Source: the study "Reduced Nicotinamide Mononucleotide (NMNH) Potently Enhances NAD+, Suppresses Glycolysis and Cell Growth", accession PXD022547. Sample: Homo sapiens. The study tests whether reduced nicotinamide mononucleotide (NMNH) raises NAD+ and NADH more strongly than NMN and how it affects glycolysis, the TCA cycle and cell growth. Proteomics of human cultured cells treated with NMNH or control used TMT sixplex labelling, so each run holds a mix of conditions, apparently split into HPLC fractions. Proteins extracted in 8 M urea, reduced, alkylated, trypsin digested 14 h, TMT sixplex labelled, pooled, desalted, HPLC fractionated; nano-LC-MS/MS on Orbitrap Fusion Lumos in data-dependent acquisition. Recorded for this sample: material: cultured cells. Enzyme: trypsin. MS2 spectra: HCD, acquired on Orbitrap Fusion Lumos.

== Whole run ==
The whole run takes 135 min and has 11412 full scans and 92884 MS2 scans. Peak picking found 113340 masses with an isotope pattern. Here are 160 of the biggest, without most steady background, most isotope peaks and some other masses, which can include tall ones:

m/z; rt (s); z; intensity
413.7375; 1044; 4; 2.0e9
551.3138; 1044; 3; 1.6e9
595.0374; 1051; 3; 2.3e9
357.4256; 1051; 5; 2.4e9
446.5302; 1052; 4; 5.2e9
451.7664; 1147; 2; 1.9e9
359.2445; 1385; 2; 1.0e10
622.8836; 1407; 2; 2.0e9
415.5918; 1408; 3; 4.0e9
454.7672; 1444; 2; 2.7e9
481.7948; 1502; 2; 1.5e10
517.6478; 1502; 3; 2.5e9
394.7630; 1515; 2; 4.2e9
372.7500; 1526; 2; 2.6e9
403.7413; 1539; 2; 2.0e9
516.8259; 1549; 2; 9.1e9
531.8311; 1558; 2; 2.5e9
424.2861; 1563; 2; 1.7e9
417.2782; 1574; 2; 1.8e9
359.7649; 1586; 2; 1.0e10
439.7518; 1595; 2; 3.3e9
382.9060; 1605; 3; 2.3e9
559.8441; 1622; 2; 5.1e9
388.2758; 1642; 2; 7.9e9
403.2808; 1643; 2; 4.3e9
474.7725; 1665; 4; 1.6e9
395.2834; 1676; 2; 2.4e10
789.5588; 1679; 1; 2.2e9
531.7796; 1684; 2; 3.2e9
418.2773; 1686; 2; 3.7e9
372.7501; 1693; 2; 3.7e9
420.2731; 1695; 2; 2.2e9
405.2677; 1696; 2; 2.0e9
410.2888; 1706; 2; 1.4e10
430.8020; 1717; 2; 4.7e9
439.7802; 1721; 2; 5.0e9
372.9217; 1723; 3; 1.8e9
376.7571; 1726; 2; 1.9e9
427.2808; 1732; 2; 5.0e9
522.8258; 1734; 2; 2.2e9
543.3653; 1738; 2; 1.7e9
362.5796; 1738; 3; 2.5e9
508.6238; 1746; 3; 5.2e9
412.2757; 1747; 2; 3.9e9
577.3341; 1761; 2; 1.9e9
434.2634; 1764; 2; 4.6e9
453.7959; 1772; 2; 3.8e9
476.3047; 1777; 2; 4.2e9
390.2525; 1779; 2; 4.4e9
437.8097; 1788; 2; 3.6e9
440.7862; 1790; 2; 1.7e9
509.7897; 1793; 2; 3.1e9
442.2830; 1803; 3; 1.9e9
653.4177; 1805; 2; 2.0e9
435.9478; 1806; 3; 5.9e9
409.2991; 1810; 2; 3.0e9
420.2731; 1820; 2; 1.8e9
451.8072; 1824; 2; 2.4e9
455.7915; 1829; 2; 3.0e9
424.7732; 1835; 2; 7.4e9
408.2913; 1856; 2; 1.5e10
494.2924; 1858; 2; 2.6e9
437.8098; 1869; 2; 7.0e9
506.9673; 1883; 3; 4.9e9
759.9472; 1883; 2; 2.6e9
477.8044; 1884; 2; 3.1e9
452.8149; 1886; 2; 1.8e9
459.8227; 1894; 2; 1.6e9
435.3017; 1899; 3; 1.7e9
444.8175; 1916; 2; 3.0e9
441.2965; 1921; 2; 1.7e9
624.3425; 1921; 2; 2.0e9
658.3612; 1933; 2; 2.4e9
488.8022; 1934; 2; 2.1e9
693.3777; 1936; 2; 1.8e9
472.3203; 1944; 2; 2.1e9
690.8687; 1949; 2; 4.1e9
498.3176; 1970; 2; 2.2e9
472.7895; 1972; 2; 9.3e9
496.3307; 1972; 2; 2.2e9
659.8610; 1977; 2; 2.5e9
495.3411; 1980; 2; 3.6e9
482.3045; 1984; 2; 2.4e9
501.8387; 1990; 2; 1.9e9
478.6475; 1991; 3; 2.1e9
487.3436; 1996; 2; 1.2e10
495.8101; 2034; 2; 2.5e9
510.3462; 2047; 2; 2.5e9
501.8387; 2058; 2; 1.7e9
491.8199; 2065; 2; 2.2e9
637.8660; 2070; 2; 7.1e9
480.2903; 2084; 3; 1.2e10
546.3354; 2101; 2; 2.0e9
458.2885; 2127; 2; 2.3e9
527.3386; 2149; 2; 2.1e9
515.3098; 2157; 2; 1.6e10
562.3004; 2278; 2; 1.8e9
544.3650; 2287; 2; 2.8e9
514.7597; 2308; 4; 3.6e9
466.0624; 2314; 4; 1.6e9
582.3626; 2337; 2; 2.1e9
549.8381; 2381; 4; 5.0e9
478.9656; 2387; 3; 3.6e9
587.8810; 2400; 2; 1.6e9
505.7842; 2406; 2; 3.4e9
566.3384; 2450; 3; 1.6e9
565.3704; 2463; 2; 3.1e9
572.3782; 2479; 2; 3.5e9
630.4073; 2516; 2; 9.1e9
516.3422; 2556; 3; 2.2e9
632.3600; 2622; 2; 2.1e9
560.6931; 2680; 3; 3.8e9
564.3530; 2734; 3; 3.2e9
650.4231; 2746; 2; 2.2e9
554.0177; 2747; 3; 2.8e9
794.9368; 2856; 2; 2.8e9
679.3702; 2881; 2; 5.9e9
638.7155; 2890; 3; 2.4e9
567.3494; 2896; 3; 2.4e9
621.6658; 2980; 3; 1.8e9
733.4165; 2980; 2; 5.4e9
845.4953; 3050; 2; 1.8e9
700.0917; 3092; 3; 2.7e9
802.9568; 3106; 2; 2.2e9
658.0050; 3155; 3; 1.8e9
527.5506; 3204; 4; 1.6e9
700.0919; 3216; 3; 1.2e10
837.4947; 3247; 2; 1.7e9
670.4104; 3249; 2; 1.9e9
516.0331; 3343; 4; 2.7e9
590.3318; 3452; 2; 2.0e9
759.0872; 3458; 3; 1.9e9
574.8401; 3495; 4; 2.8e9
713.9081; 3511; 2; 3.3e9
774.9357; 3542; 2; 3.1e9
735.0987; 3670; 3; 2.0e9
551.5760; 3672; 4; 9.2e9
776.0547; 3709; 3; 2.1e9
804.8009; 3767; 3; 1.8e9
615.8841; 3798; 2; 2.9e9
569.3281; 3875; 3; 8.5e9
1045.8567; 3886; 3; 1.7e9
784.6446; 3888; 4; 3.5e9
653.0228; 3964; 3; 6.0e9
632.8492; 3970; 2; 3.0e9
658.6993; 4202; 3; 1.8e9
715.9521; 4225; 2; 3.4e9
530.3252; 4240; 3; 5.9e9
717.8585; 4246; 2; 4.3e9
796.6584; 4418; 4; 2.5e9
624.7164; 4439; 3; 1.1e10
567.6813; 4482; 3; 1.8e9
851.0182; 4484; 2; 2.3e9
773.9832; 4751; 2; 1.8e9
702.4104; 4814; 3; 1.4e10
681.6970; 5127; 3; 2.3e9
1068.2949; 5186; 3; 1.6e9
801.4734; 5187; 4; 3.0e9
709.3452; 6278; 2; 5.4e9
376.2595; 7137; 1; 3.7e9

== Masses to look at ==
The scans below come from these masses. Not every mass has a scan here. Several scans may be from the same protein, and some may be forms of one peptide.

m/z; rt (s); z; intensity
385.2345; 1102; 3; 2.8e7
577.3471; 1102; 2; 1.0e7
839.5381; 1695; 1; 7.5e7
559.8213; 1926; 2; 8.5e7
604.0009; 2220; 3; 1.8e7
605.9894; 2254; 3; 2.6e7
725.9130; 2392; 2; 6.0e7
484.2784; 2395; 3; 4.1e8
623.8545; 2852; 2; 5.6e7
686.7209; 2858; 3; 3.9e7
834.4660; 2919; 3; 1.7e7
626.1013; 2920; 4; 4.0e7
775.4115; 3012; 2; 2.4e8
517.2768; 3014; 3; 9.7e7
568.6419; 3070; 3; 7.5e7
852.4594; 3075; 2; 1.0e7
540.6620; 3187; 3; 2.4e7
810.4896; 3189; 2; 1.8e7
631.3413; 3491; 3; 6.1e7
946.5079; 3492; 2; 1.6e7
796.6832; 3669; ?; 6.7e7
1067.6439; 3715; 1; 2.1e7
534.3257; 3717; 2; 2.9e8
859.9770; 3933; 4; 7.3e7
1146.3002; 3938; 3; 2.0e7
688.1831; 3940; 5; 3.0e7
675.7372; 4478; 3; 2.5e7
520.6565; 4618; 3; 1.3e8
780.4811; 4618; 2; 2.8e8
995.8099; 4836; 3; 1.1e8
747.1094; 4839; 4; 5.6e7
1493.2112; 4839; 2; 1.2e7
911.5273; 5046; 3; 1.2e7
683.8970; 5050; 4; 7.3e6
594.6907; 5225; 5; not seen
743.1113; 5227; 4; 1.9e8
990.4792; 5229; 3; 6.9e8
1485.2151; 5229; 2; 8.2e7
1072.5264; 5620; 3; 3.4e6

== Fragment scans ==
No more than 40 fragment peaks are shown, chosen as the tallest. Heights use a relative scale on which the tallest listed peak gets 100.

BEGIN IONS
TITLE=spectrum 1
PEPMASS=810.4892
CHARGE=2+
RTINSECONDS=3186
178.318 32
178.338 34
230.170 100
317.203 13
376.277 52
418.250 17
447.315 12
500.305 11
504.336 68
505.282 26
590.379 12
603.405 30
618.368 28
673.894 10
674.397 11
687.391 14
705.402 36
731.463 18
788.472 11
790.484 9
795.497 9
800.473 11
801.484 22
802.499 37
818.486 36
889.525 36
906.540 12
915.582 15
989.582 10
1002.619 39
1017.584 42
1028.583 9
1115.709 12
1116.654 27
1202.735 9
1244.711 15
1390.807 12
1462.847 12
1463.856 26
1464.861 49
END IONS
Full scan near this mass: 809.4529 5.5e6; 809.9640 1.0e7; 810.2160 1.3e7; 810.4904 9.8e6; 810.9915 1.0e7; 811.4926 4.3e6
Matched peaks:
whole tag	230.170
b1	317.203
y1	376.277
b2	418.250
y2	447.315
y3	504.336
b3	505.282
y4	603.405
b4	618.368
b5-18	687.391
b5	705.402
y5	731.463
b6-18	800.473
precursor-18(2+)	801.484
y6	802.499
b6	818.486
b7	889.525
y7	915.582
a8	989.582
y8	1002.619
b8	1017.584
y9	1115.709
b9	1116.654
y10	1202.735
b11	1244.711
Best hit: [+229.1629]-STSLSLAQVGAK[+229.1629] (99%)
Protein: Serpin B5 (SERPINB5, P36952)

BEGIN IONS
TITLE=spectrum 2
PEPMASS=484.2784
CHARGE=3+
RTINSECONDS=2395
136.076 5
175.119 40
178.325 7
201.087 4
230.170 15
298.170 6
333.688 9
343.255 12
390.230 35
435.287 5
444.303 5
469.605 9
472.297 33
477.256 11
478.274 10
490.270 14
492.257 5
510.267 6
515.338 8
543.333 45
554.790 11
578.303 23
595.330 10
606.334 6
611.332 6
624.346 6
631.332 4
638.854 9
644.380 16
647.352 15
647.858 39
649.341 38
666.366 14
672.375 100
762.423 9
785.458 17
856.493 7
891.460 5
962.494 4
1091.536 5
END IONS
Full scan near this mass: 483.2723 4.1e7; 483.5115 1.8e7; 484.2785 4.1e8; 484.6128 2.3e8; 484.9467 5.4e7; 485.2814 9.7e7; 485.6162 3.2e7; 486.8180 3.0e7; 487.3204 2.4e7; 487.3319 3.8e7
Matched peaks:
imm Y	136.076
y1	175.119
int EA	201.087
whole tag	230.170
y4(2+)	298.170
y5(2+)	333.688
b1	343.255
y6(2+)	390.230
a2	444.303
b2	472.297
y3-17	477.256
precursor-18(3+)	478.274
y8(2+)	490.270
int ATYR	492.257
a3	515.338
b3	543.333
y9(2+)	554.790
y4-17	578.303
y4	595.330
b9(2+)	638.854
a4	644.380
y5-17	649.341
y5	666.366
b4	672.375
y6-17	762.423
b5	785.458
b6	856.493
y7-17	891.460
Best hit: [+229.1629]-LEAEIATYRR (99%)
Protein: Keratin, type I cytoskeletal 18 (KRT18, P05783) (or a close relative)

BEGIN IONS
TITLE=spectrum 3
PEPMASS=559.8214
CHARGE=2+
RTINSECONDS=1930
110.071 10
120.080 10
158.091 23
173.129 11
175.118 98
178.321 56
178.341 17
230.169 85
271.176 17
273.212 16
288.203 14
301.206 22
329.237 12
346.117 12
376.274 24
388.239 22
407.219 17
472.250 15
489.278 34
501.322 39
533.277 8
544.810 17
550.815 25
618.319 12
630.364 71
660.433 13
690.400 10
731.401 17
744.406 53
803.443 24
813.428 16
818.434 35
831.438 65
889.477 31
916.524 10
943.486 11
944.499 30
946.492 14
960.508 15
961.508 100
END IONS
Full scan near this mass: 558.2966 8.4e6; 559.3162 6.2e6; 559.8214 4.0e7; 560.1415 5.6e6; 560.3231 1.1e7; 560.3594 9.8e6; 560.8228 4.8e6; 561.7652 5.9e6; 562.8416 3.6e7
Matched peaks:
y1-17	158.091
y1	175.118
whole tag	230.169
y2-17	271.176
a1	273.212
y2	288.203
b1	301.206
b2	388.239
y4-17	472.250
y4	489.278
b3	501.322
precursor-18(2+)	550.815
y5	618.319
b4	630.364
y6	731.401
b5	744.406
a6	803.443
b6-18	813.428
y7	818.434
b6	831.438
Best hit: [+229.1629]-ASLENSLR (99%)
Protein: Keratin, type I cytoskeletal 18 (KRT18, P05783) (or a close relative)

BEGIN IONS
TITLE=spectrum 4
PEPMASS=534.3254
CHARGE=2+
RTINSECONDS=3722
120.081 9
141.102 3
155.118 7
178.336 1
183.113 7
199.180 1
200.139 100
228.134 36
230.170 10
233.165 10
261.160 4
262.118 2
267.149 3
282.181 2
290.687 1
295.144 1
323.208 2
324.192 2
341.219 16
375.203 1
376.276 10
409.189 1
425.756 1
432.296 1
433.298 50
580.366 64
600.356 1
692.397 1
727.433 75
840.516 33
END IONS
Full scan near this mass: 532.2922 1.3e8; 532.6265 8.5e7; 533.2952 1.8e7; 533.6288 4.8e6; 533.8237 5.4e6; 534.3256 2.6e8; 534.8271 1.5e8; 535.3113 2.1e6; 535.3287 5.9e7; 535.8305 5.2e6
Matched peaks:
imm F	120.081
a2	200.139
b2	228.134
whole tag	230.170
int IF-28	233.165
int IF	261.160
int FF-28	267.149
int FF	295.144
b3-18	323.208
b3-17	324.192
b3	341.219
y1	376.276
y2	433.298
y3	580.366
y4	727.433
y5	840.516
Best hit: NIIFFGK[+229.1629] (99%)
Protein: Serpin B5 (SERPINB5, P36952)

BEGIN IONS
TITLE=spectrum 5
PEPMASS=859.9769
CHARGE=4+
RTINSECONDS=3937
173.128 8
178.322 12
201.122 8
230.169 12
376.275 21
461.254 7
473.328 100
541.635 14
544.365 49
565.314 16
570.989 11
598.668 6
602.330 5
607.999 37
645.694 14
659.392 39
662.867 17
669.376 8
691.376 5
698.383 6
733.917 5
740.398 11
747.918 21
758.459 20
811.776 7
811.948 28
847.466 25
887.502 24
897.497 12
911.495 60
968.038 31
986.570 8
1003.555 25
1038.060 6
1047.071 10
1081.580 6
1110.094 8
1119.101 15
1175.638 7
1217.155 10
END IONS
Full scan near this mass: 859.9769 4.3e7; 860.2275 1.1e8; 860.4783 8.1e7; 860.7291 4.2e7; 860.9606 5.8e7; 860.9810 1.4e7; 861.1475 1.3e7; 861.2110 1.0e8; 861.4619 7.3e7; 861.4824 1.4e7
Matched peaks:
int TV-28	173.128
int TV	201.122
whole tag	230.169
y1	376.275
b8(3+)	461.254
y2	473.328
b10(3+)	541.635
y3	544.365
b11(3+)	565.314
b12(3+)	607.999
b13(3+)	645.694
y4	659.392
b7(2+)	662.867
b14(3+)	669.376
b8(2+)	691.376
b15(3+)	698.383
b9(2+)	747.918
y5	758.459
b10(2+)	811.948
b11(2+)	847.466
y6	887.502
b12(2+)	911.495
b13(2+)	968.038
y7	986.570
b14(2+)	1003.555
b15-18(2+)	1038.060
b15(2+)	1047.071
b16-18(2+)	1081.580
b17-18(2+)	1110.094
b17(2+)	1119.101
b18(2+)	1175.638
b19-18(2+)	1217.155
Best hit: [+229.1629]-NHEEEVK[+229.1629]GLQAQIASSGLTVEVDAPK[+229.1629] (99%)
Protein: Keratin, type I cytoskeletal 18 (KRT18, P05783) (or a close relative)

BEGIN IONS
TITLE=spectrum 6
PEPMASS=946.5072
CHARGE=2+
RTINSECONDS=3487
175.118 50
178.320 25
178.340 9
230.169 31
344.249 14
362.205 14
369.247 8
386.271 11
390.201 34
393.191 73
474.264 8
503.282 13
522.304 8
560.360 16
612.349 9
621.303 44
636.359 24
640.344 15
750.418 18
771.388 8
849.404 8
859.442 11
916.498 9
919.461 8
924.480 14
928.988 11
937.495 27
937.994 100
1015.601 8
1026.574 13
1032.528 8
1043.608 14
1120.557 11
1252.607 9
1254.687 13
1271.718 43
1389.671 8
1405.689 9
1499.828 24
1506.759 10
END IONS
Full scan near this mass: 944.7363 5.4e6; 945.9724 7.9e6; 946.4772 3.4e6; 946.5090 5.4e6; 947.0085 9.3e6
Matched peaks:
y1	175.118
whole tag	230.169
b1	386.271
y3	393.191
b7(2+)	522.304
y5	621.303
b9(2+)	636.359
b11(2+)	750.418
y7	849.404
b13(2+)	859.442
precursor-18(2+)	937.495
precursor-17(2+)	937.994
b7-17	1026.574
b7	1043.608
b9-17	1254.687
b9	1271.718
y12	1405.689
b11	1499.828
y13	1506.759
Best hit: [+229.1629]-RTVQSLEIDLDSMR (90%)
Protein: Keratin, type I cytoskeletal 18 (KRT18, P05783) (or a close relative)
Probably mixed in: [+229.1629]-C[+57.0215]LHMFLQEEAIDR (2+), giving y4 474.264, b2 503.282, b3 640.344, b4 771.388, y9 1120.557

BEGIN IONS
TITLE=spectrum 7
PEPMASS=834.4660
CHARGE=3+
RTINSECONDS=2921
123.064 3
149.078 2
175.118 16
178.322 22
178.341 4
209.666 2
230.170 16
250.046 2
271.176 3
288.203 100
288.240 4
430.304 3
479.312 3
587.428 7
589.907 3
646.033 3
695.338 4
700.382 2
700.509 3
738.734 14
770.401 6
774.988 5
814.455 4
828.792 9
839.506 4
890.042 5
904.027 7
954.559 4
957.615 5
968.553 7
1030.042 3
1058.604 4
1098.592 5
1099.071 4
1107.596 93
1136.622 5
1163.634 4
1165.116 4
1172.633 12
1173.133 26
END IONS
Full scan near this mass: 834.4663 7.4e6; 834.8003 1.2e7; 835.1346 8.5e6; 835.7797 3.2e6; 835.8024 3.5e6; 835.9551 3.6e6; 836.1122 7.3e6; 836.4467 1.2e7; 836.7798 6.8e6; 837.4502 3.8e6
Matched peaks:
y1	175.118
whole tag	230.170
y2-17	271.176
y2	288.203
b4(2+)	479.312
b1	587.428
y5	695.338
b2	700.509
b7(2+)	774.988
precursor-17(3+)	828.792
b8(2+)	839.506
b9(2+)	904.027
b4	957.615
b10(2+)	968.553
b12-18(2+)	1098.592
b12-17(2+)	1099.071
b12(2+)	1107.596
Best hit: [+229.1629]-K[+229.1629]LQEFSK[+229.1629]EEEYDIR (99%)
Protein: Tripartite motif-containing protein 16 (TRIM16, O95361) (or a close relative)

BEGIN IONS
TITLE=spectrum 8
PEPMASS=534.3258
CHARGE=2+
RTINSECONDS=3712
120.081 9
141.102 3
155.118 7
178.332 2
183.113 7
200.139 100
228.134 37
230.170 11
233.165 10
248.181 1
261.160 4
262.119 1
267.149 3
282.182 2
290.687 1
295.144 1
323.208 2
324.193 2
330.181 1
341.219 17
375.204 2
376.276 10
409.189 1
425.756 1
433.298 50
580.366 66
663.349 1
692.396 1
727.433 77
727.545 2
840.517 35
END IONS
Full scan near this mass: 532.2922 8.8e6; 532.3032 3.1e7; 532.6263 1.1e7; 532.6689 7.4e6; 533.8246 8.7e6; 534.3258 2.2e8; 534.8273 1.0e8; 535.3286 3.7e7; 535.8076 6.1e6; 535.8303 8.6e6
The same precursor as scan 4 and at about the same time. The peaks in common include scan 4's b2, b3, y1, y2, y3, y4 and y5.
Matched peaks:
imm F	120.081
a2	200.139
b2	228.134
whole tag	230.170
int IF-28	233.165
int IF	261.160
int FF-28	267.149
int FF	295.144
b3-18	323.208
b3-17	324.193
b3	341.219
y1	376.276
y2	433.298
y3	580.366
y4	727.433
y5	840.517
Best hit: NIIFFGK[+229.1629] (99%)
Protein: Serpin B5 (SERPINB5, P36952)

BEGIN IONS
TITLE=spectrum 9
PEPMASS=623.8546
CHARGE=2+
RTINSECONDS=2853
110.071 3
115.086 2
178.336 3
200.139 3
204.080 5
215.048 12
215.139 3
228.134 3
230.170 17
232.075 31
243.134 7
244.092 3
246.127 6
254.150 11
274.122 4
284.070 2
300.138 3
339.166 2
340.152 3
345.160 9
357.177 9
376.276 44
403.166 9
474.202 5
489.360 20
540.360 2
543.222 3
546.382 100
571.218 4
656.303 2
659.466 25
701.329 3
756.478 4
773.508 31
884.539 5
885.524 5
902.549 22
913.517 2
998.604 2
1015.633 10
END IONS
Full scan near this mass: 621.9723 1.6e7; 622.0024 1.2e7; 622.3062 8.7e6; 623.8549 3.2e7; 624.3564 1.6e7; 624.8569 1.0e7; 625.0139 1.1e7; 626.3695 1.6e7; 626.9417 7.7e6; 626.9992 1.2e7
Matched peaks:
int NL-28	200.139
a2	204.080
int LE-28	215.139
int NL	228.134
whole tag	230.170
b2	232.075
int LE	243.134
int EN	244.092
int C[+57.0215]L-28	246.127
int C[+57.0215]L	274.122
int LEN-18	339.166
b3	345.160
int LEN	357.177
y1	376.276
int C[+57.0215]LE	403.166
b4	474.202
y2	489.360
y3	546.382
b5-17	571.218
y4	659.466
b6	701.329
y5-17	756.478
y5	773.508
y6-18	884.539
y6-17	885.524
y6	902.549
y7-17	998.604
y7	1015.633
Best hit: AC[+57.0215]LENLGLK[+229.1629] (99%)
Protein: Serpin B5 (SERPINB5, P36952)

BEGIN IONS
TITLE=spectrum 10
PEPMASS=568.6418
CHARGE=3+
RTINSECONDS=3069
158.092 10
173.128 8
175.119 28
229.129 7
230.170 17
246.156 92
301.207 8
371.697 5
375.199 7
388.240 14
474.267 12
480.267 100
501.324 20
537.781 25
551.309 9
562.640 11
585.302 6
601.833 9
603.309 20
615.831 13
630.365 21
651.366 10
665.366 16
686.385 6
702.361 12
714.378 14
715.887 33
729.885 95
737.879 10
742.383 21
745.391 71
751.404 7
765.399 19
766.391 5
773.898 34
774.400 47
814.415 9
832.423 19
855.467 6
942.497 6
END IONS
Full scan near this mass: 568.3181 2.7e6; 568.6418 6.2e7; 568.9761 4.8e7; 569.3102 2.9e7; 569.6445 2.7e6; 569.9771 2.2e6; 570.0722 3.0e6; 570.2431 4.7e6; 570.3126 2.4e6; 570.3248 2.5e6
Against scan 3, this peptide measures about 585.28 Da heavier. Recurring here: scan 3's b1, b2, b3, b4 and y1.
Matched peaks:
y1-17	158.092
y1	175.119
y2-17	229.129
whole tag	230.170
y2	246.156
b1	301.207
y6-17(2+)	371.697
y3	375.199
b2	388.240
y4	474.267
y8(2+)	480.267
b3	501.324
y9(2+)	537.781
b8(2+)	551.309
precursor-18(3+)	562.640
y5-18	585.302
y5	603.309
b9(2+)	615.831
b4	630.365
b10(2+)	665.366
y12(2+)	702.361
b11(2+)	729.885
y6-17	742.383
b5	745.391
b12(2+)	765.399
b6-18	814.415
b6	832.423
y7-17	855.467
y8-17	942.497
Best hit: [+229.1629]-ASLEN[+0.9840]SLREVEAR (99%)
Protein: Keratin, type I cytoskeletal 18 (KRT18, P05783) (or a close relative)

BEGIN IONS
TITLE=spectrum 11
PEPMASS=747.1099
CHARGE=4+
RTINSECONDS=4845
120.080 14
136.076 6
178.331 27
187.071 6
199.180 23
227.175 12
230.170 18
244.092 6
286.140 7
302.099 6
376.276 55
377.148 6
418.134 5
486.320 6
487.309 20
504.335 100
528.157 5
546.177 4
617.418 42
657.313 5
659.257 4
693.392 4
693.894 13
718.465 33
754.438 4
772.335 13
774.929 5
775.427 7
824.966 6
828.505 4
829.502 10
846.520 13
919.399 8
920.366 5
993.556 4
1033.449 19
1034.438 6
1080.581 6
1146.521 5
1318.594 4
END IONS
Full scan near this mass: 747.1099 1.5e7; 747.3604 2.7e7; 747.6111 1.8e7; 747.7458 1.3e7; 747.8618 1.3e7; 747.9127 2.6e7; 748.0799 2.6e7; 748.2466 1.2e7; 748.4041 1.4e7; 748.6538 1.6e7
Matched peaks:
imm F	120.080
int GE	187.071
a2	199.180
b2	227.175
whole tag	230.170
int GDA	244.092
int LGD	286.140
int EDG	302.099
y1	376.276
int M[+15.9949]QT	377.148
y2-18	486.320
y2-17	487.309
y2	504.335
y3	617.418
b6	657.313
y4	718.465
b7	772.335
y5-18	828.505
y5-17	829.502
y5	846.520
b8	919.399
y6	993.556
b9	1033.449
y7	1080.581
b10	1146.521
b12	1318.594
Best hit: LLEDGEDFNLGDALDSSNSM[+15.9949]QTIQK[+229.1629] (99%)
Protein: Keratin, type I cytoskeletal 18 (KRT18, P05783) (or a close relative)

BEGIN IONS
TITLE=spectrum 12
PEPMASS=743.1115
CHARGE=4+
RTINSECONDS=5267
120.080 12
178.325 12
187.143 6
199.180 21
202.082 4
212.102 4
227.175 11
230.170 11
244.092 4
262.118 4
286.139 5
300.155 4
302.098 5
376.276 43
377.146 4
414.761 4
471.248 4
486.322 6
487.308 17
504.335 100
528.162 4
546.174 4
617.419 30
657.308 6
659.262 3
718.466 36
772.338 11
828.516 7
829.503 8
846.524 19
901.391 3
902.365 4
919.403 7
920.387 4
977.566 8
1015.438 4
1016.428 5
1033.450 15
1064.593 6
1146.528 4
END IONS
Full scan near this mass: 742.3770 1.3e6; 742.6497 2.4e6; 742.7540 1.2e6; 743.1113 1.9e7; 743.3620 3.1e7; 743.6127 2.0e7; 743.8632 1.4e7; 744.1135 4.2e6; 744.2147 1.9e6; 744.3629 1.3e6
Against scan 11, this peptide measures about 15.99 Da lighter. Recurring here: scan 11's b8, b9, b10, y1, y2, y3, y4 and y5. Moved by the same mass: that scan's y6 to 977.566, y7 to 1064.593.
Matched peaks:
imm F	120.080
a2	199.180
int SN	202.082
b2	227.175
whole tag	230.170
int GDA	244.092
int FN	262.118
int LGD	286.139
int DAL	300.155
int EDG	302.098
y1	376.276
int DFN	377.146
y5-18(2+)	414.761
b4	471.248
y2-18	486.322
y2-17	487.308
y2	504.335
y3	617.419
b6	657.308
y4	718.466
b7	772.338
y5-18	828.516
y5-17	829.503
y5	846.524
b8-18	901.391
b8	919.403
y6	977.566
b9-18	1015.438
b9-17	1016.428
b9	1033.450
y7	1064.593
b10	1146.528
Best hit: LLEDGEDFNLGDALDSSNSMQTIQK[+229.1629] (99%)
Protein: Keratin, type I cytoskeletal 18 (KRT18, P05783) (or a close relative)

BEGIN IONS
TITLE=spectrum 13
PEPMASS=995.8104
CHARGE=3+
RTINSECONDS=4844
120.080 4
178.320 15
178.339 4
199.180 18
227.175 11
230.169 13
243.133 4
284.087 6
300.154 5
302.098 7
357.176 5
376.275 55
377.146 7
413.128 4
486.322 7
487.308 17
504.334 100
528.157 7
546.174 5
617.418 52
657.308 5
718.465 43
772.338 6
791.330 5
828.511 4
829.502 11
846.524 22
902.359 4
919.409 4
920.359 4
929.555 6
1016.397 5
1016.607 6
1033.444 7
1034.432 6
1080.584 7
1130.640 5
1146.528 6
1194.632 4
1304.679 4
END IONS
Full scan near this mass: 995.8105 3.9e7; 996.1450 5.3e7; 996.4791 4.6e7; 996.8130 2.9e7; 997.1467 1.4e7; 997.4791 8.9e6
The same neutral mass as scan 11, at another charge and at about the same time. Recurring here: scan 11's b9, b10, y1, y2, y3, y4, y5 and y7.
Matched peaks:
imm F	120.080
a2	199.180
b2	227.175
whole tag	230.169
int LE	243.133
int EDG-18	284.087
int DAL	300.154
int EDG	302.098
int LGDA	357.176
y1	376.275
int DFN	377.146
y2-18	486.322
y2-17	487.308
y2	504.334
y3	617.418
b6	657.308
y4	718.465
b7	772.338
y5-18	828.511
y5-17	829.502
y5	846.524
b8	919.409
y6-64	929.555
b9	1033.444
y7	1080.584
y8-64	1130.640
b10	1146.528
y8	1194.632
Best hit: LLEDGEDFNLGDALDSSNSM[+15.9949]QTIQK[+229.1629] (99%)
Protein: Keratin, type I cytoskeletal 18 (KRT18, P05783) (or a close relative)

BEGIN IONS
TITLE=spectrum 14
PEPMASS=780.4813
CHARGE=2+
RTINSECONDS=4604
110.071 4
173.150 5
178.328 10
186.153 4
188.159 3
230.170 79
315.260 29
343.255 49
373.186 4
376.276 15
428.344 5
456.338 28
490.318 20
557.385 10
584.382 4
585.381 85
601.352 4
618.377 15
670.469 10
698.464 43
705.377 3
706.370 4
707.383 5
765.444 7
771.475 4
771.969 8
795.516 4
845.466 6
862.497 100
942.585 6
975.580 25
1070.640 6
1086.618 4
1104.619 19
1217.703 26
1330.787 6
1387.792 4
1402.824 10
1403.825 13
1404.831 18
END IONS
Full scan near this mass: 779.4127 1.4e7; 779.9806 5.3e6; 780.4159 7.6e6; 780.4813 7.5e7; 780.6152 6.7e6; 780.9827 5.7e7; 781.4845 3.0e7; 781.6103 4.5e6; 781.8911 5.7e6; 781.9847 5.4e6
Matched peaks:
whole tag	230.170
a1	315.260
b1	343.255
int PFQ	373.186
y1	376.276
a2	428.344
b2	456.338
y2	490.318
a3	557.385
b3	585.381
y3-17	601.352
y3	618.377
a4	670.469
b4	698.464
y4	765.444
precursor-18(2+)	771.475
precursor-17(2+)	771.969
b5	795.516
y5-17	845.466
y5	862.497
b6	942.585
y6	975.580
b7	1070.640
y7-18	1086.618
y7	1104.619
y8	1217.703
Best hit: [+229.1629]-IIELPFQNK[+229.1629] (99%)
Protein: Serpin B5 (SERPINB5, P36952)

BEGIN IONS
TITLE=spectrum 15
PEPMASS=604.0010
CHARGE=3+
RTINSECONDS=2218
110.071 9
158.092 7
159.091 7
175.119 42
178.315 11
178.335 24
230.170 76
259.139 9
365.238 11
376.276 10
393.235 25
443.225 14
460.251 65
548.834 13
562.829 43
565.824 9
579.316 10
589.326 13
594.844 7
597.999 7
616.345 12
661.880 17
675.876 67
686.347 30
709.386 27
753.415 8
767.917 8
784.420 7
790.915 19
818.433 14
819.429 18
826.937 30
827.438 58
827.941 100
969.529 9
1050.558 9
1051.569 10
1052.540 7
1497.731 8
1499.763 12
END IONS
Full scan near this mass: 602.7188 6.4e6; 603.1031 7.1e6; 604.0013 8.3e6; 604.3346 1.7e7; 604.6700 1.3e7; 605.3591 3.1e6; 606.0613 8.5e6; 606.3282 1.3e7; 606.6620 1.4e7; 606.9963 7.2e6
Matched peaks:
y1-17	158.092
imm W	159.091
y1	175.119
whole tag	230.170
y2-17	259.139
a1	365.238
b1	393.235
y4-17	443.225
y4	460.251
b5(2+)	562.829
y8(2+)	565.824
b2	579.316
precursor-18(3+)	597.999
y9(2+)	616.345
b7(2+)	675.876
y6	686.347
y10(2+)	709.386
b9(2+)	767.917
Best hit: [+229.1629]-YWTSK[+229.1629]PEPSTR (99%)
Protein: Tripartite motif-containing protein 16 (TRIM16, O95361) (or a close relative)

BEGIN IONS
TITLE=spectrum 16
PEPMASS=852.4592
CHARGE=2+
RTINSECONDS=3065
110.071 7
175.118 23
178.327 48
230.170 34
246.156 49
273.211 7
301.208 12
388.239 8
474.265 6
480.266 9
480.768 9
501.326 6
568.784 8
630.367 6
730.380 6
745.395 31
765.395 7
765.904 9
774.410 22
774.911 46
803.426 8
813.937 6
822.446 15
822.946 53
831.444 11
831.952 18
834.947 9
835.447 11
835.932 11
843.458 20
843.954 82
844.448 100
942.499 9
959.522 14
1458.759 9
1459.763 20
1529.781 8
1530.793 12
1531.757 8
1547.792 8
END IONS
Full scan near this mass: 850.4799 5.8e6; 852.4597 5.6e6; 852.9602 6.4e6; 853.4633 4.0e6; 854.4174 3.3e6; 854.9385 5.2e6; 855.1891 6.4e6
Same neutral mass as scan 10, in a different charge state and at about the same time. The peaks in common include scan 10's b3, b4, b5, b12(2+), y1, y2, y4 and y8(2+).
Matched peaks:
y1	175.118
whole tag	230.170
y2	246.156
a1	273.211
b1	301.208
b2	388.239
y4	474.265
y8(2+)	480.266
y8(2+) iso1	480.768
b3	501.326
b4	630.367
b5	745.395
b12(2+)	765.395
b12(2+) iso1	765.904
precursor-18(2+)	843.458
precursor-17(2+)	843.954
precursor-17(2+) iso1	844.448
y8-17	942.499
y8	959.522
b11	1458.759
b12	1529.781
b12 iso1	1530.793
Best hit: [+229.1629]-ASLEN[+0.9840]SLREVEAR (99%)
Protein: Keratin, type I cytoskeletal 18 (KRT18, P05783) (or a close relative)

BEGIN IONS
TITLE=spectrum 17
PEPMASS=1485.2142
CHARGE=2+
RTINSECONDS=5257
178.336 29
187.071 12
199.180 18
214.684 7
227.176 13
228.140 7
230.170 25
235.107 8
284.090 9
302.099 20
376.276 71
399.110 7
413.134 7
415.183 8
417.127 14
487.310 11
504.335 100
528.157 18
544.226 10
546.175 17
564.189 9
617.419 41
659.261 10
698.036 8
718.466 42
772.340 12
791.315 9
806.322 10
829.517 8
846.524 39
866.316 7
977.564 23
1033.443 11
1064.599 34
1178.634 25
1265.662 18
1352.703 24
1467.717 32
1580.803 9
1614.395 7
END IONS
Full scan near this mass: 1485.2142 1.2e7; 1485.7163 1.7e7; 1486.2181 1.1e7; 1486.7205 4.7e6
The same neutral mass as scan 12, at another charge and at about the same time. Recurring here: scan 12's b9, y1, y2, y3, y4, y5, y6 and y7.
Matched peaks:
int GE	187.071
a2	199.180
b2	227.176
whole tag	230.170
int EDG-18	284.090
int EDG	302.099
y1	376.276
int LEDG	415.183
int DGED	417.127
y2-17	487.310
y2	504.335
y3	617.419
y4	718.466
b7	772.340
y5	846.524
y6	977.564
b9	1033.443
y7	1064.599
y8	1178.634
y9	1265.662
y10	1352.703
y11	1467.717
y12	1580.803
Best hit: LLEDGEDFNLGDALDSSNSMQTIQK[+229.1629] (99%)
Protein: Keratin, type I cytoskeletal 18 (KRT18, P05783) (or a close relative)

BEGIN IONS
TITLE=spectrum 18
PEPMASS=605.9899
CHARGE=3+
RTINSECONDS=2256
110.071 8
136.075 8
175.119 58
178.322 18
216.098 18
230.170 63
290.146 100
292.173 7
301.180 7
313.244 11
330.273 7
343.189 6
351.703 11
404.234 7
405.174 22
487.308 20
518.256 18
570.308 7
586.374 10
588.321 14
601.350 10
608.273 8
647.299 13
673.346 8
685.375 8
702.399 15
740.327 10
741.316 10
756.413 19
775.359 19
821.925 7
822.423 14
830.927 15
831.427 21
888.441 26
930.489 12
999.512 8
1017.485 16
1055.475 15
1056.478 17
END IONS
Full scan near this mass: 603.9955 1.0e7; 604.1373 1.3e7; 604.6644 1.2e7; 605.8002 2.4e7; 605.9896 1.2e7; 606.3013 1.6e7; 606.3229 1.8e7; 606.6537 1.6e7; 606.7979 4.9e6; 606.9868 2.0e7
Matched peaks:
y1	175.119
whole tag	230.170
y2	290.146
b2	404.234
b4-18	570.308
b4	588.321
y5-17	673.346
b5	685.375
b6	756.413
Best hit: [+229.1629]-SSPSPALEQPFRDR (90%)
Protein: Synergin gamma (SYNRG, Q9UMZ2)

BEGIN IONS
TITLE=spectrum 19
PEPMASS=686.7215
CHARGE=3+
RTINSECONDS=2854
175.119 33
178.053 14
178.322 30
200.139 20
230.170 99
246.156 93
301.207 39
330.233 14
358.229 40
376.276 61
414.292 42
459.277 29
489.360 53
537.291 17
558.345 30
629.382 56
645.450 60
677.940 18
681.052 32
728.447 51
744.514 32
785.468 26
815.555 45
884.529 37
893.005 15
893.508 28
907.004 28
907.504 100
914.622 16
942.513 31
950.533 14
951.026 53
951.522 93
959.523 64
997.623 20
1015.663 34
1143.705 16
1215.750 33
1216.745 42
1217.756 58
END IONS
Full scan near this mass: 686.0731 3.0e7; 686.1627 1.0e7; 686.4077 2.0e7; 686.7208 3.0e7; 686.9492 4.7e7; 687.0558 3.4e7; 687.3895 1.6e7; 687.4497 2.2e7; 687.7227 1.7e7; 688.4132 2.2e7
Relative to scan 16, this peptide measures about 354.24 Da heavier. Shared peaks include scan 16's y1, y2 and y8. Shifted by that mass, divided by the ion's charge: that scan's b12(2+) to 942.513 (b15(2+) here).
Matched peaks:
y1	175.119
a2	200.139
whole tag	230.170
y2	246.156
y9(2+)	537.291
precursor-17(3+)	681.052
b14(2+)	907.004
y14-17(2+)	907.504
b15(2+)	942.513
y8	959.523
Best hit: NLK[+229.1629]ASLENSLREVEAR (60%)
Protein: Keratin, type I cytoskeletal 18 (KRT18, P05783) (or a close relative), if the peptide is right

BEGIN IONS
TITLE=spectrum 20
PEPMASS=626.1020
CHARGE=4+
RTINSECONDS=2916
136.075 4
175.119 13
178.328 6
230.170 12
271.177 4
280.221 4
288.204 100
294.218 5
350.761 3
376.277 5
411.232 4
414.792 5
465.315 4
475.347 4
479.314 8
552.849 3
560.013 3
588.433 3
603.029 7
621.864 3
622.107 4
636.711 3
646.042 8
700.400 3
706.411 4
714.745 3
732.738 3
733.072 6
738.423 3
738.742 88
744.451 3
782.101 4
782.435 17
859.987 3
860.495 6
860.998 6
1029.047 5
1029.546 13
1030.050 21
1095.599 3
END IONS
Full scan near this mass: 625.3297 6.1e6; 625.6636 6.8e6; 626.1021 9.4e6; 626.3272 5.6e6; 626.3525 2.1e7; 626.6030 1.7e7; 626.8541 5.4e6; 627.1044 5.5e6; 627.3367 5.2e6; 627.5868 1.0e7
Same neutral mass as scan 7, in a different charge state and at about the same time. The peaks in common include scan 7's b4(2+), y1 and y2.
Matched peaks:
imm Y	136.075
y1	175.119
whole tag	230.170
y2-17	271.177
y2	288.204
b1(2+)	294.218
b2(2+)	350.761
b3(2+)	414.792
b4(2+)	479.314
b5(2+)	552.849
b8(3+)	560.013
b9(3+)	603.029
b10(3+)	646.042
b11(3+)	700.400
b12(3+)	738.742
Best hit: [+229.1629]-K[+229.1629]LQEFSK[+229.1629]EEEYDIR (99%)
Protein: Tripartite motif-containing protein 16 (TRIM16, O95361) (or a close relative)

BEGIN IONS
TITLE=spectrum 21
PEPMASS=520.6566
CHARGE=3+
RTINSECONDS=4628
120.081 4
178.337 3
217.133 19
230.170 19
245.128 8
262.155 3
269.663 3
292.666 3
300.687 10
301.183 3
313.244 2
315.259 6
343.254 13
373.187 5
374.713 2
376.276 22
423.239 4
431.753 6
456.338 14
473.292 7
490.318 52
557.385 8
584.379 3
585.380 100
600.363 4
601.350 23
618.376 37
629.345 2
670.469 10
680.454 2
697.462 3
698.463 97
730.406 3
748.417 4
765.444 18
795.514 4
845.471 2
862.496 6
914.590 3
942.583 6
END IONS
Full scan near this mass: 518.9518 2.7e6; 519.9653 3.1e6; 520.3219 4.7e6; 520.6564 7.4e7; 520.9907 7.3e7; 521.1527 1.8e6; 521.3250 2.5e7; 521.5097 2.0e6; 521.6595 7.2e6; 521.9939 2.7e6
The same neutral mass as scan 14, in a different charge state and at about the same time. Recurring here: scan 14's b4, b5, b6, y1, y2, y3, y4 and y5.
Matched peaks:
imm F	120.081
int PF-28	217.133
whole tag	230.170
int PF	245.128
a1	315.259
b1	343.254
int PFQ	373.187
y4-17(2+)	374.713
y1	376.276
y5-17(2+)	423.239
y5(2+)	431.753
b2	456.338
y2-17	473.292
y2	490.318
a3	557.385
b3	585.380
y3-18	600.363
y3-17	601.350
y3	618.376
a4	670.469
b4-18	680.454
b4	698.463
y4-17	748.417
y4	765.444
b5	795.514
y5-17	845.471
y5	862.496
a6	914.590
b6	942.583
Best hit: [+229.1629]-IIELPFQNK[+229.1629] (99%)
Protein: Serpin B5 (SERPINB5, P36952)

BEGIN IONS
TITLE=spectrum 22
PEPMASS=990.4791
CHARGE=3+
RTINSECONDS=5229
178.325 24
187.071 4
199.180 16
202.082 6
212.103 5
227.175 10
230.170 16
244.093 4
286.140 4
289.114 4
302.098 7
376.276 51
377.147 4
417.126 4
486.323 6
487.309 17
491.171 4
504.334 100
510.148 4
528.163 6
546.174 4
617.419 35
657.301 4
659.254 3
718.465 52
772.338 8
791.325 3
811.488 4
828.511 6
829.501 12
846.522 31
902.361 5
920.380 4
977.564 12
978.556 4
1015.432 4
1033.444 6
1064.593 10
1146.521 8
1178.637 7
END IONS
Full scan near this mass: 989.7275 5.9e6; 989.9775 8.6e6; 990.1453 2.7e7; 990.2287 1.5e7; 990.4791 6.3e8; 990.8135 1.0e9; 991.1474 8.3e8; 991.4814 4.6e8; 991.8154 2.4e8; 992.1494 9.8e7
Same neutral mass as scan 12, at another charge. The peaks in common include scan 12's b10, y1, y2, y3, y4, y5, y6 and y7.
Matched peaks:
int GE	187.071
a2	199.180
int SN	202.082
b2	227.175
whole tag	230.170
int GDA	244.093
int LGD	286.140
int SSN	289.114
int EDG	302.098
y1	376.276
int DFN	377.147
int DGED	417.126
y2-18	486.323
y2-17	487.309
y2	504.334
y3	617.419
b6	657.301
y4	718.465
b7	772.338
y5-18	828.511
y5-17	829.501
y5	846.522
y6	977.564
b9-18	1015.432
b9	1033.444
y7	1064.593
b10	1146.521
y8	1178.637
Best hit: LLEDGEDFNLGDALDSSNSMQTIQK[+229.1629] (99%)
Protein: Keratin, type I cytoskeletal 18 (KRT18, P05783) (or a close relative)

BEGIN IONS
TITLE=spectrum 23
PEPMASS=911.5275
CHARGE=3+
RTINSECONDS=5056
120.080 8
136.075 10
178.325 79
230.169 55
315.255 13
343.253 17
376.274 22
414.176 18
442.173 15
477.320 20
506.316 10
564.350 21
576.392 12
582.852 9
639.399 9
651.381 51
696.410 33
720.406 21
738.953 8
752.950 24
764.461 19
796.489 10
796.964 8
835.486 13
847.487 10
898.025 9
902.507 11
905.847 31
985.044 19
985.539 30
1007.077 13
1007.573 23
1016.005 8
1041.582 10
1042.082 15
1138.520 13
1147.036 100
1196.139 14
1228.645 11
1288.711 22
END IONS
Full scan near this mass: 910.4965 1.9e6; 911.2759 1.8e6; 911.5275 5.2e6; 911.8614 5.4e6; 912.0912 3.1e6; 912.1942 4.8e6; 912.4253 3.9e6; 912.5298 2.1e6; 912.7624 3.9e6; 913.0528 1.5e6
Matched peaks:
imm F	120.080
imm Y	136.075
whole tag	230.169
a1	315.255
b1	343.253
y1	376.274
y2	477.320
b2	506.316
y3	564.350
b6(2+)	582.852
b7(2+)	639.399
y4	651.381
b8(2+)	696.410
b4	720.406
b9(2+)	752.950
y5	764.461
b10(2+)	796.489
b12-18(2+)	902.507
precursor-17(3+)	905.847
b13(2+)	985.044
b13(2+) iso1	985.539
y14(2+)	1007.077
y14(2+) iso1	1007.573
b14(2+)	1041.582
b14(2+) iso1	1042.082
y9	1228.645
Best hit: [+229.1629]-LYVDK[+229.1629]SLNLSTEFISSTK[+229.1629] (99%)
Protein: Serpin B5 (SERPINB5, P36952)

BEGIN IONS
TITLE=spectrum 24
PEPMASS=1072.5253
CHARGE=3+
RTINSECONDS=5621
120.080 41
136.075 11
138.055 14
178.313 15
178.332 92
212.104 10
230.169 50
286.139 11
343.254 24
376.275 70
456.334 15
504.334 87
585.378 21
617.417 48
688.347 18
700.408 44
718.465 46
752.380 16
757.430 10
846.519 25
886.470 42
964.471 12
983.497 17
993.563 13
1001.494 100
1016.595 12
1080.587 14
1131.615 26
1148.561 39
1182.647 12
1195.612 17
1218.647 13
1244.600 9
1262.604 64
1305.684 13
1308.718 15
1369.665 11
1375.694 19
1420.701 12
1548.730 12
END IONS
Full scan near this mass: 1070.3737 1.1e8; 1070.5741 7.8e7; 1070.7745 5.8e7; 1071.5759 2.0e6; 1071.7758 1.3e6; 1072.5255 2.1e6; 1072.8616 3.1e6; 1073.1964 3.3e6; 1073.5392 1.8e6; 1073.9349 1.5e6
Relative to scan 11, this peptide measures about 230.14 Da heavier. Shared peaks include that scan's y1, y2, y3, y4, y5, y6 and y7.
Matched peaks:
imm F	120.080
whole tag	230.169
int LGD	286.139
b1	343.254
y1	376.275
b2	456.334
y2	504.334
b3	585.378
y3	617.417
b4	700.408
y4	718.465
b5	757.430
y5	846.519
b6	886.470
b7-18	983.497
y6	993.563
b7	1001.494
y7-64	1016.595
y7	1080.587
y8-64	1131.615
b8	1148.561
y8	1195.612
y9-64	1218.647
b9-18	1244.600
b9	1262.604
y10-64	1305.684
y10	1369.665
b10	1375.694
y11-64	1420.701
Best hit: [+229.1629]-LLEDGEDFNLGDALDSSN[+0.9840]SM[+15.9949]QTIQK[+229.1629] (98%)
Protein: Keratin, type I cytoskeletal 18 (KRT18, P05783) (or a close relative)

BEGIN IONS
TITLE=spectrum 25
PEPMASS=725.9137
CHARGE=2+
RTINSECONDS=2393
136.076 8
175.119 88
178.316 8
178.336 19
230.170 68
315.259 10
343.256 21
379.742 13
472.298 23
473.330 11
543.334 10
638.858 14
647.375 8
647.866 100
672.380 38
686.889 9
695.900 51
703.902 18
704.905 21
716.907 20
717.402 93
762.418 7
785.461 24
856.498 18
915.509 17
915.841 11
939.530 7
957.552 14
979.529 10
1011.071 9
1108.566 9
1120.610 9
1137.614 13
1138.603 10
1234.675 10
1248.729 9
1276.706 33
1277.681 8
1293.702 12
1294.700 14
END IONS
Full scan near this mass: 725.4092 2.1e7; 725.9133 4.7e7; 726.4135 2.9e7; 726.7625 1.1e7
Same neutral mass as scan 2, at another charge and at about the same time. The peaks in common include that scan's b1, b2, b3, b4, b5, b6, b9(2+) and y1.
Matched peaks:
imm Y	136.076
y1	175.119
whole tag	230.170
a1	315.259
b1	343.256
b2	472.298
b3	543.334
b9(2+)	638.858
b4	672.380
precursor-18(2+)	716.907
precursor-17(2+)	717.402
y6-17	762.418
b5	785.461
b6	856.498
b7-18	939.530
b7	957.552
y8	979.529
y9	1108.566
b8	1120.610
b9	1276.706
Best hit: [+229.1629]-LEAEIATYRR (99%)
Protein: Keratin, type I cytoskeletal 18 (KRT18, P05783) (or a close relative)

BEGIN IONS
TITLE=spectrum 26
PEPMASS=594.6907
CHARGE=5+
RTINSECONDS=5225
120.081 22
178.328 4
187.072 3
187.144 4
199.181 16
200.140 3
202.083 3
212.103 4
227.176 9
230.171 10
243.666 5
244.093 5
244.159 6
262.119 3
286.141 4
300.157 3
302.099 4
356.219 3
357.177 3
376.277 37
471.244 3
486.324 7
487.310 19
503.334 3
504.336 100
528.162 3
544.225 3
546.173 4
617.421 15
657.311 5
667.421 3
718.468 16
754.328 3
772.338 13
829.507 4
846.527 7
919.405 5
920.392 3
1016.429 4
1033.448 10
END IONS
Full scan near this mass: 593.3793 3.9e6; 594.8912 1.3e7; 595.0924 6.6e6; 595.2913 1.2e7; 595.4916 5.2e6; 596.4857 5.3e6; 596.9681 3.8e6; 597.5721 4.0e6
Same neutral mass as scan 12, in a different charge state. Shared peaks include that scan's b7, b8, b9, y1, y2, y3, y4 and y5.
Matched peaks:
imm F	120.081
int GE	187.072
a2	199.181
int SN	202.083
b2	227.176
whole tag	230.171
int GDA	244.093
y2-17(2+)	244.159
int FN	262.119
int LGD	286.141
int DAL	300.157
int EDG	302.099
b3	356.219
int LGDA	357.177
y1	376.277
b4	471.244
y2-18	486.324
y2-17	487.310
y2	504.336
y3	617.421
b6	657.311
y4	718.468
b7-18	754.328
b7	772.338
y5-17	829.507
y5	846.527
b8	919.405
b9-17	1016.429
b9	1033.448
Best hit: LLEDGEDFNLGDALDSSNSMQTIQK[+229.1629] (99%)
Protein: Keratin, type I cytoskeletal 18 (KRT18, P05783) (or a close relative)

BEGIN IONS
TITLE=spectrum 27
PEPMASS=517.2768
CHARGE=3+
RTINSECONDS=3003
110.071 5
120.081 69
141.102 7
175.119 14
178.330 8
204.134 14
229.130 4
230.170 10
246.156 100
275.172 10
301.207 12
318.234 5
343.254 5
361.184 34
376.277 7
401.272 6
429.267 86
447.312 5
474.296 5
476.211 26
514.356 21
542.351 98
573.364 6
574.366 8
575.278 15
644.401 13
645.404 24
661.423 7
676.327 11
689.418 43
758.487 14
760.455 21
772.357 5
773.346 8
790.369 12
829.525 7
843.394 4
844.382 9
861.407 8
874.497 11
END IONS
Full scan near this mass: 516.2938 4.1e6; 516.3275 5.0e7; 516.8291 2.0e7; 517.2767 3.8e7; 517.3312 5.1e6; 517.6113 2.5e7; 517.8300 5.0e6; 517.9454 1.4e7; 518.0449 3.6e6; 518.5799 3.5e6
Matched peaks:
imm F	120.081
y1	175.119
y2-17	229.130
whole tag	230.170
y2	246.156
b1	301.207
y3	361.184
a2	401.272
b2	429.267
y4	476.211
a3	514.356
b3	542.351
y5	575.278
a4	661.423
y6	676.327
b4	689.418
b5	760.455
y7-18	772.357
y7-17	773.346
y7	790.369
y8-18	843.394
y8-17	844.382
y8	861.407
b6	874.497
Best hit: [+229.1629]-AQIFANTVDN[+0.9840]AR (99%)
Protein: Keratin, type I cytoskeletal 18 (KRT18, P05783) (or a close relative)

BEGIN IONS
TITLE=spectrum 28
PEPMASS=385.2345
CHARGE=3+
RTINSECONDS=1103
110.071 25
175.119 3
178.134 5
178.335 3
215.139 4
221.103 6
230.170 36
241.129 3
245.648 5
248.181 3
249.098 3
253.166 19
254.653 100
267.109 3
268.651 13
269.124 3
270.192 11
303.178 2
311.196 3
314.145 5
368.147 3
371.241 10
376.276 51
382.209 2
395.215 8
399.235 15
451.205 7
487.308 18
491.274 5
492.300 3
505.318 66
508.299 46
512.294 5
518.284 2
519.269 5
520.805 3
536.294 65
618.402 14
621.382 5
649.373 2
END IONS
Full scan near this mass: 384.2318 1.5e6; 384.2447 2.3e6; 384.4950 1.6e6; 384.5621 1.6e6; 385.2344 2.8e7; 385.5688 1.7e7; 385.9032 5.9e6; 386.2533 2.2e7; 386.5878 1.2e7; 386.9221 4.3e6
Matched peaks:
imm H	110.071
whole tag	230.170
int EH-18	249.098
y2(2+)	253.166
int EH	267.109
b4(2+)	268.651
b2	270.192
a3	371.241
y1	376.276
b3-17	382.209
b3	399.235
y2-18	487.308
y2	505.318
a4	508.299
y6-17(2+)	512.294
b4-18	518.284
b4-17	519.269
y6(2+)	520.805
b4	536.294
y3	618.402
a5	621.382
b5	649.373
Best hit: IREHLEK[+229.1629] (90%) / LREHIEK[+229.1629] (5%)
The sequence fits with Ile and with Leu.
Protein: Keratin, type I cytoskeletal 18 (KRT18, P05783) (or a close relative)

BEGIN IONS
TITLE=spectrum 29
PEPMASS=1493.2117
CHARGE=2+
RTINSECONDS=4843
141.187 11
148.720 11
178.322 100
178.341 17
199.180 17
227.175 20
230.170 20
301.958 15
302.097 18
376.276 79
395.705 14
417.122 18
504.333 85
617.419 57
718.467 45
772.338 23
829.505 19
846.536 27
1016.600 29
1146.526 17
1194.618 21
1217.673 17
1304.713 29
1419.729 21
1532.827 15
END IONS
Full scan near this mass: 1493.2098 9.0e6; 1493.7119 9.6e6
Same neutral mass as scan 13, in a different charge state and at about the same time. The peaks in common include scan 13's b7, b10, y1, y2, y3, y4, y5 and y8.
Matched peaks:
a2	199.180
b2	227.175
whole tag	230.170
int EDG	302.097
y1	376.276
y2	504.333
y3	617.419
y4	718.467
b7	772.338
y5-17	829.505
y5	846.536
y7-64	1016.600
b10	1146.526
y8	1194.618
y9-64	1217.673
y11-64	1419.729
Best hit: LLEDGEDFNLGDALDSSNSM[+15.9949]QTIQK[+229.1629] (90%)
Protein: Keratin, type I cytoskeletal 18 (KRT18, P05783) (or a close relative)

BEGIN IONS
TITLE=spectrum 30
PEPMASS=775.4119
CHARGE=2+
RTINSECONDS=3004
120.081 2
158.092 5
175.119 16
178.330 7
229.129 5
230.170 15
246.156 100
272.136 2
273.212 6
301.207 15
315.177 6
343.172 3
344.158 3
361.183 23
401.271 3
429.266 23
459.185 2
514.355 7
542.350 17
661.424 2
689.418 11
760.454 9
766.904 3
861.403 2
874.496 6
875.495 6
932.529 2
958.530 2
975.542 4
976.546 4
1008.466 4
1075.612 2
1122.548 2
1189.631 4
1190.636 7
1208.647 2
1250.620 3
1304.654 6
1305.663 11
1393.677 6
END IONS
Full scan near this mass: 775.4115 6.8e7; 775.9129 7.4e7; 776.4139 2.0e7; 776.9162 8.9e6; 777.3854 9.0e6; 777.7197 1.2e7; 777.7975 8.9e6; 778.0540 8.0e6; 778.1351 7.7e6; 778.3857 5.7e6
Same neutral mass as scan 27, at another charge and at about the same time. The peaks in common include scan 27's b3, b4, b5, b6, y1, y2, y3 and y8.
Matched peaks:
imm F	120.081
y1-17	158.092
y1	175.119
y2-17	229.129
whole tag	230.170
y2	246.156
a1	273.212
b1	301.207
y3-18	343.172
y3-17	344.158
y3	361.183
a2	401.271
b2	429.266
y4-17	459.185
a3	514.355
b3	542.350
a4	661.424
b4	689.418
b5	760.454
precursor-17(2+)	766.904
y8	861.403
b6	874.496
b7	975.542
b7 iso1	976.546
y9	1008.466
b9	1189.631
b10	1304.654
Best hit: [+229.1629]-AQIFANTVDN[+0.9840]AR (99%)
Protein: Keratin, type I cytoskeletal 18 (KRT18, P05783) (or a close relative)

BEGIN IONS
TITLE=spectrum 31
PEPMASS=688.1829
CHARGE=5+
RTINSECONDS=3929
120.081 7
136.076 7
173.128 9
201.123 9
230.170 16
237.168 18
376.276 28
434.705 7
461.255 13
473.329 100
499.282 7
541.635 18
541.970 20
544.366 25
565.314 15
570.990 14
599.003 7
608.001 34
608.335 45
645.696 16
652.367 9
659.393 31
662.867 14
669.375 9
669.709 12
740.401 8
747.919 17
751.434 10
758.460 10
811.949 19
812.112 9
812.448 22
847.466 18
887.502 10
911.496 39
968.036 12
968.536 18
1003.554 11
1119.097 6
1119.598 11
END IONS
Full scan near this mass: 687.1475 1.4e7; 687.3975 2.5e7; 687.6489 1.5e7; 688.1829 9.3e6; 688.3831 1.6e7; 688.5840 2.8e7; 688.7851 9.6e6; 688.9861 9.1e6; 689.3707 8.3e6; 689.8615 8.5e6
Same neutral mass as scan 5, in a different charge state and at about the same time. Shared peaks include that scan's b14(3+), b17(2+), y1, y2, y3, y4, y5 and y6.
Matched peaks:
int TV-28	173.128
int TV	201.123
whole tag	230.170
y2(2+)	237.168
y1	376.276
b5(2+)	434.705
b8(3+)	461.255
y2	473.329
b10(3+)	541.635
b10(3+) iso1	541.970
y3	544.366
b11(3+)	565.314
b12(3+)	608.001
b12(3+) iso1	608.335
b13(3+)	645.696
y4	659.393
b7(2+)	662.867
b14(3+)	669.375
b14(3+) iso1	669.709
b9(2+)	747.919
y5	758.460
b10(2+)	811.949
b10(2+) iso1	812.448
b11(2+)	847.466
y6	887.502
b12(2+)	911.496
b13(2+)	968.036
b13(2+) iso1	968.536
b14(2+)	1003.554
b17(2+)	1119.097
b17(2+) iso1	1119.598
Best hit: [+229.1629]-NHEEEVK[+229.1629]GLQAQIASSGLTVEVDAPK[+229.1629] (99%)
Protein: Keratin, type I cytoskeletal 18 (KRT18, P05783) (or a close relative)

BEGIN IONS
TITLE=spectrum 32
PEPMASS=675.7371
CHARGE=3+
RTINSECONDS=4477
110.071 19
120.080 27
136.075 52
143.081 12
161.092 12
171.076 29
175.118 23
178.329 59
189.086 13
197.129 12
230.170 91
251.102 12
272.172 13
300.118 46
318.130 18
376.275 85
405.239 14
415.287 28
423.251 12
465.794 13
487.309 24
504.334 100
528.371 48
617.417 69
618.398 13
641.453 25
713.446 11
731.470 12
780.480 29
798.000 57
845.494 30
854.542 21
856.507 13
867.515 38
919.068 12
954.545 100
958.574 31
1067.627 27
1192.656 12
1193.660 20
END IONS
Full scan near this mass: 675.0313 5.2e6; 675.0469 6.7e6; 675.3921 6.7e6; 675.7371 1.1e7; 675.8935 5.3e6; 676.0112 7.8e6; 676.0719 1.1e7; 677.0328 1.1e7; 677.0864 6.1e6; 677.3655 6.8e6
Matched peaks:
imm Y	136.075
a2	161.092
b2-18	171.076
b2	189.086
whole tag	230.170
int SY	251.102
b3-18	300.118
b3	318.130
y1	376.275
int GK[+229.1629]	415.287
b6(2+)	423.251
y2-17	487.309
y2	504.334
int IGK[+229.1629]	528.371
y3	617.417
int IGK[+229.1629]L	641.453
y4	780.480
y10(2+)	798.000
b6	845.494
y11(2+)	854.542
y5	867.515
y12(2+)	919.068
y6	954.545
b7	958.574
y7	1067.627
Best hit: STEIGK[+229.1629]LLSSYLQK[+229.1629] (99%)
Protein: Thymidylate kinase (DTYMK, P23919)

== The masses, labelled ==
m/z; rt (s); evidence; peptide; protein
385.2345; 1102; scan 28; IREHLEK[+229.1629]; KRT18 (or a close relative)
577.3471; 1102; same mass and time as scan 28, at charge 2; IREHLEK[+229.1629]; KRT18 (or a close relative)
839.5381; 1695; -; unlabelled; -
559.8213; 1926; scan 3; [+229.1629]-ASLENSLR; KRT18 (or a close relative)
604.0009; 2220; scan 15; [+229.1629]-YWTSK[+229.1629]PEPSTR; TRIM16 (or a close relative)
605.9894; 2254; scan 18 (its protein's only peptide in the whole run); [+229.1629]-SSPSPALEQPFRDR; SYNRG (rests on one peptide)
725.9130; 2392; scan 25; [+229.1629]-LEAEIATYRR; KRT18 (or a close relative)
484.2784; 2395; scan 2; [+229.1629]-LEAEIATYRR; KRT18 (or a close relative)
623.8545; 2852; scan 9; AC[+57.0215]LENLGLK[+229.1629]; SERPINB5
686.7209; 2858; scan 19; NLK[+229.1629]ASLENSLREVEAR (uncertain); KRT18 (or a close relative), if the peptide is right
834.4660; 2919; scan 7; [+229.1629]-K[+229.1629]LQEFSK[+229.1629]EEEYDIR; TRIM16 (or a close relative)
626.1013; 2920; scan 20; [+229.1629]-K[+229.1629]LQEFSK[+229.1629]EEEYDIR; TRIM16 (or a close relative)
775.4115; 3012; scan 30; [+229.1629]-AQIFANTVDN[+0.9840]AR; KRT18 (or a close relative)
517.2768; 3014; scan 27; [+229.1629]-AQIFANTVDN[+0.9840]AR; KRT18 (or a close relative)
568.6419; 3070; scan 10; [+229.1629]-ASLEN[+0.9840]SLREVEAR; KRT18 (or a close relative)
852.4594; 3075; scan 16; [+229.1629]-ASLEN[+0.9840]SLREVEAR; KRT18 (or a close relative)
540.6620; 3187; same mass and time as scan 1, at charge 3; [+229.1629]-STSLSLAQVGAK[+229.1629]; SERPINB5
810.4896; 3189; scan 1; [+229.1629]-STSLSLAQVGAK[+229.1629]; SERPINB5
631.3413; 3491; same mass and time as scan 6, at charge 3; [+229.1629]-RTVQSLEIDLDSMR; KRT18 (or a close relative)
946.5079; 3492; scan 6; [+229.1629]-RTVQSLEIDLDSMR; KRT18 (or a close relative)
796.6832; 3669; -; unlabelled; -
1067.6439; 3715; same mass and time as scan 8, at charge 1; NIIFFGK[+229.1629]; SERPINB5
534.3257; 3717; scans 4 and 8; NIIFFGK[+229.1629]; SERPINB5
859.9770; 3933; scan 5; [+229.1629]-NHEEEVK[+229.1629]GLQAQIASSGLTVEVDAPK[+229.1629]; KRT18 (or a close relative)
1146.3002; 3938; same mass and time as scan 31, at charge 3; [+229.1629]-NHEEEVK[+229.1629]GLQAQIASSGLTVEVDAPK[+229.1629]; KRT18 (or a close relative)
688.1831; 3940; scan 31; [+229.1629]-NHEEEVK[+229.1629]GLQAQIASSGLTVEVDAPK[+229.1629]; KRT18 (or a close relative)
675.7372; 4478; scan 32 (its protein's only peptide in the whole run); STEIGK[+229.1629]LLSSYLQK[+229.1629]; DTYMK (rests on one peptide)
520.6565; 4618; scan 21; [+229.1629]-IIELPFQNK[+229.1629]; SERPINB5
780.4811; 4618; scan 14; [+229.1629]-IIELPFQNK[+229.1629]; SERPINB5
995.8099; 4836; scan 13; LLEDGEDFNLGDALDSSNSM[+15.9949]QTIQK[+229.1629]; KRT18 (or a close relative)
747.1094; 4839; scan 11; LLEDGEDFNLGDALDSSNSM[+15.9949]QTIQK[+229.1629]; KRT18 (or a close relative)
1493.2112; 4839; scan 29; LLEDGEDFNLGDALDSSNSM[+15.9949]QTIQK[+229.1629]; KRT18 (or a close relative)
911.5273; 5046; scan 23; [+229.1629]-LYVDK[+229.1629]SLNLSTEFISSTK[+229.1629]; SERPINB5
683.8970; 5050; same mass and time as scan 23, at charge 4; [+229.1629]-LYVDK[+229.1629]SLNLSTEFISSTK[+229.1629]; SERPINB5
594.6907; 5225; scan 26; LLEDGEDFNLGDALDSSNSMQTIQK[+229.1629]; KRT18 (or a close relative)
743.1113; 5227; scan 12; LLEDGEDFNLGDALDSSNSMQTIQK[+229.1629]; KRT18 (or a close relative)
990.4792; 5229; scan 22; LLEDGEDFNLGDALDSSNSMQTIQK[+229.1629]; KRT18 (or a close relative)
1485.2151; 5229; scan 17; LLEDGEDFNLGDALDSSNSMQTIQK[+229.1629]; KRT18 (or a close relative)
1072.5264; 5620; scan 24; [+229.1629]-LLEDGEDFNLGDALDSSN[+0.9840]SM[+15.9949]QTIQK[+229.1629]; KRT18 (or a close relative)

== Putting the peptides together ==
- Scans 1, 4, 8, 9, 14, 21 and 23: 5 peptides of Serpin B5 (SERPINB5, P36952). These scans cover residues 36-47, 92-109, 216-224, 286-294 and 365-371 of its 375 residues.
- Scans 2, 3, 5, 6, 10, 11, 12, 13, 16, 17, 22, 24, 25, 26, 27, 28, 29, 30 and 31: 8 peptides of Keratin, type I cytoskeletal 18 (KRT18, P05783). These scans cover residues 112-118, 138-149, 216-241, 301-314, 318-330 and 373-407 of its 430 residues. 1 of the peptides could also come from a close relative. Scan 19 may belong here too.
- Scans 7, 15 and 20: 2 peptides of Tripartite motif-containing protein 16 (TRIM16, O95361). These scans cover residues 331-344 and 355-365 of its 564 residues. Each could also come from a close relative.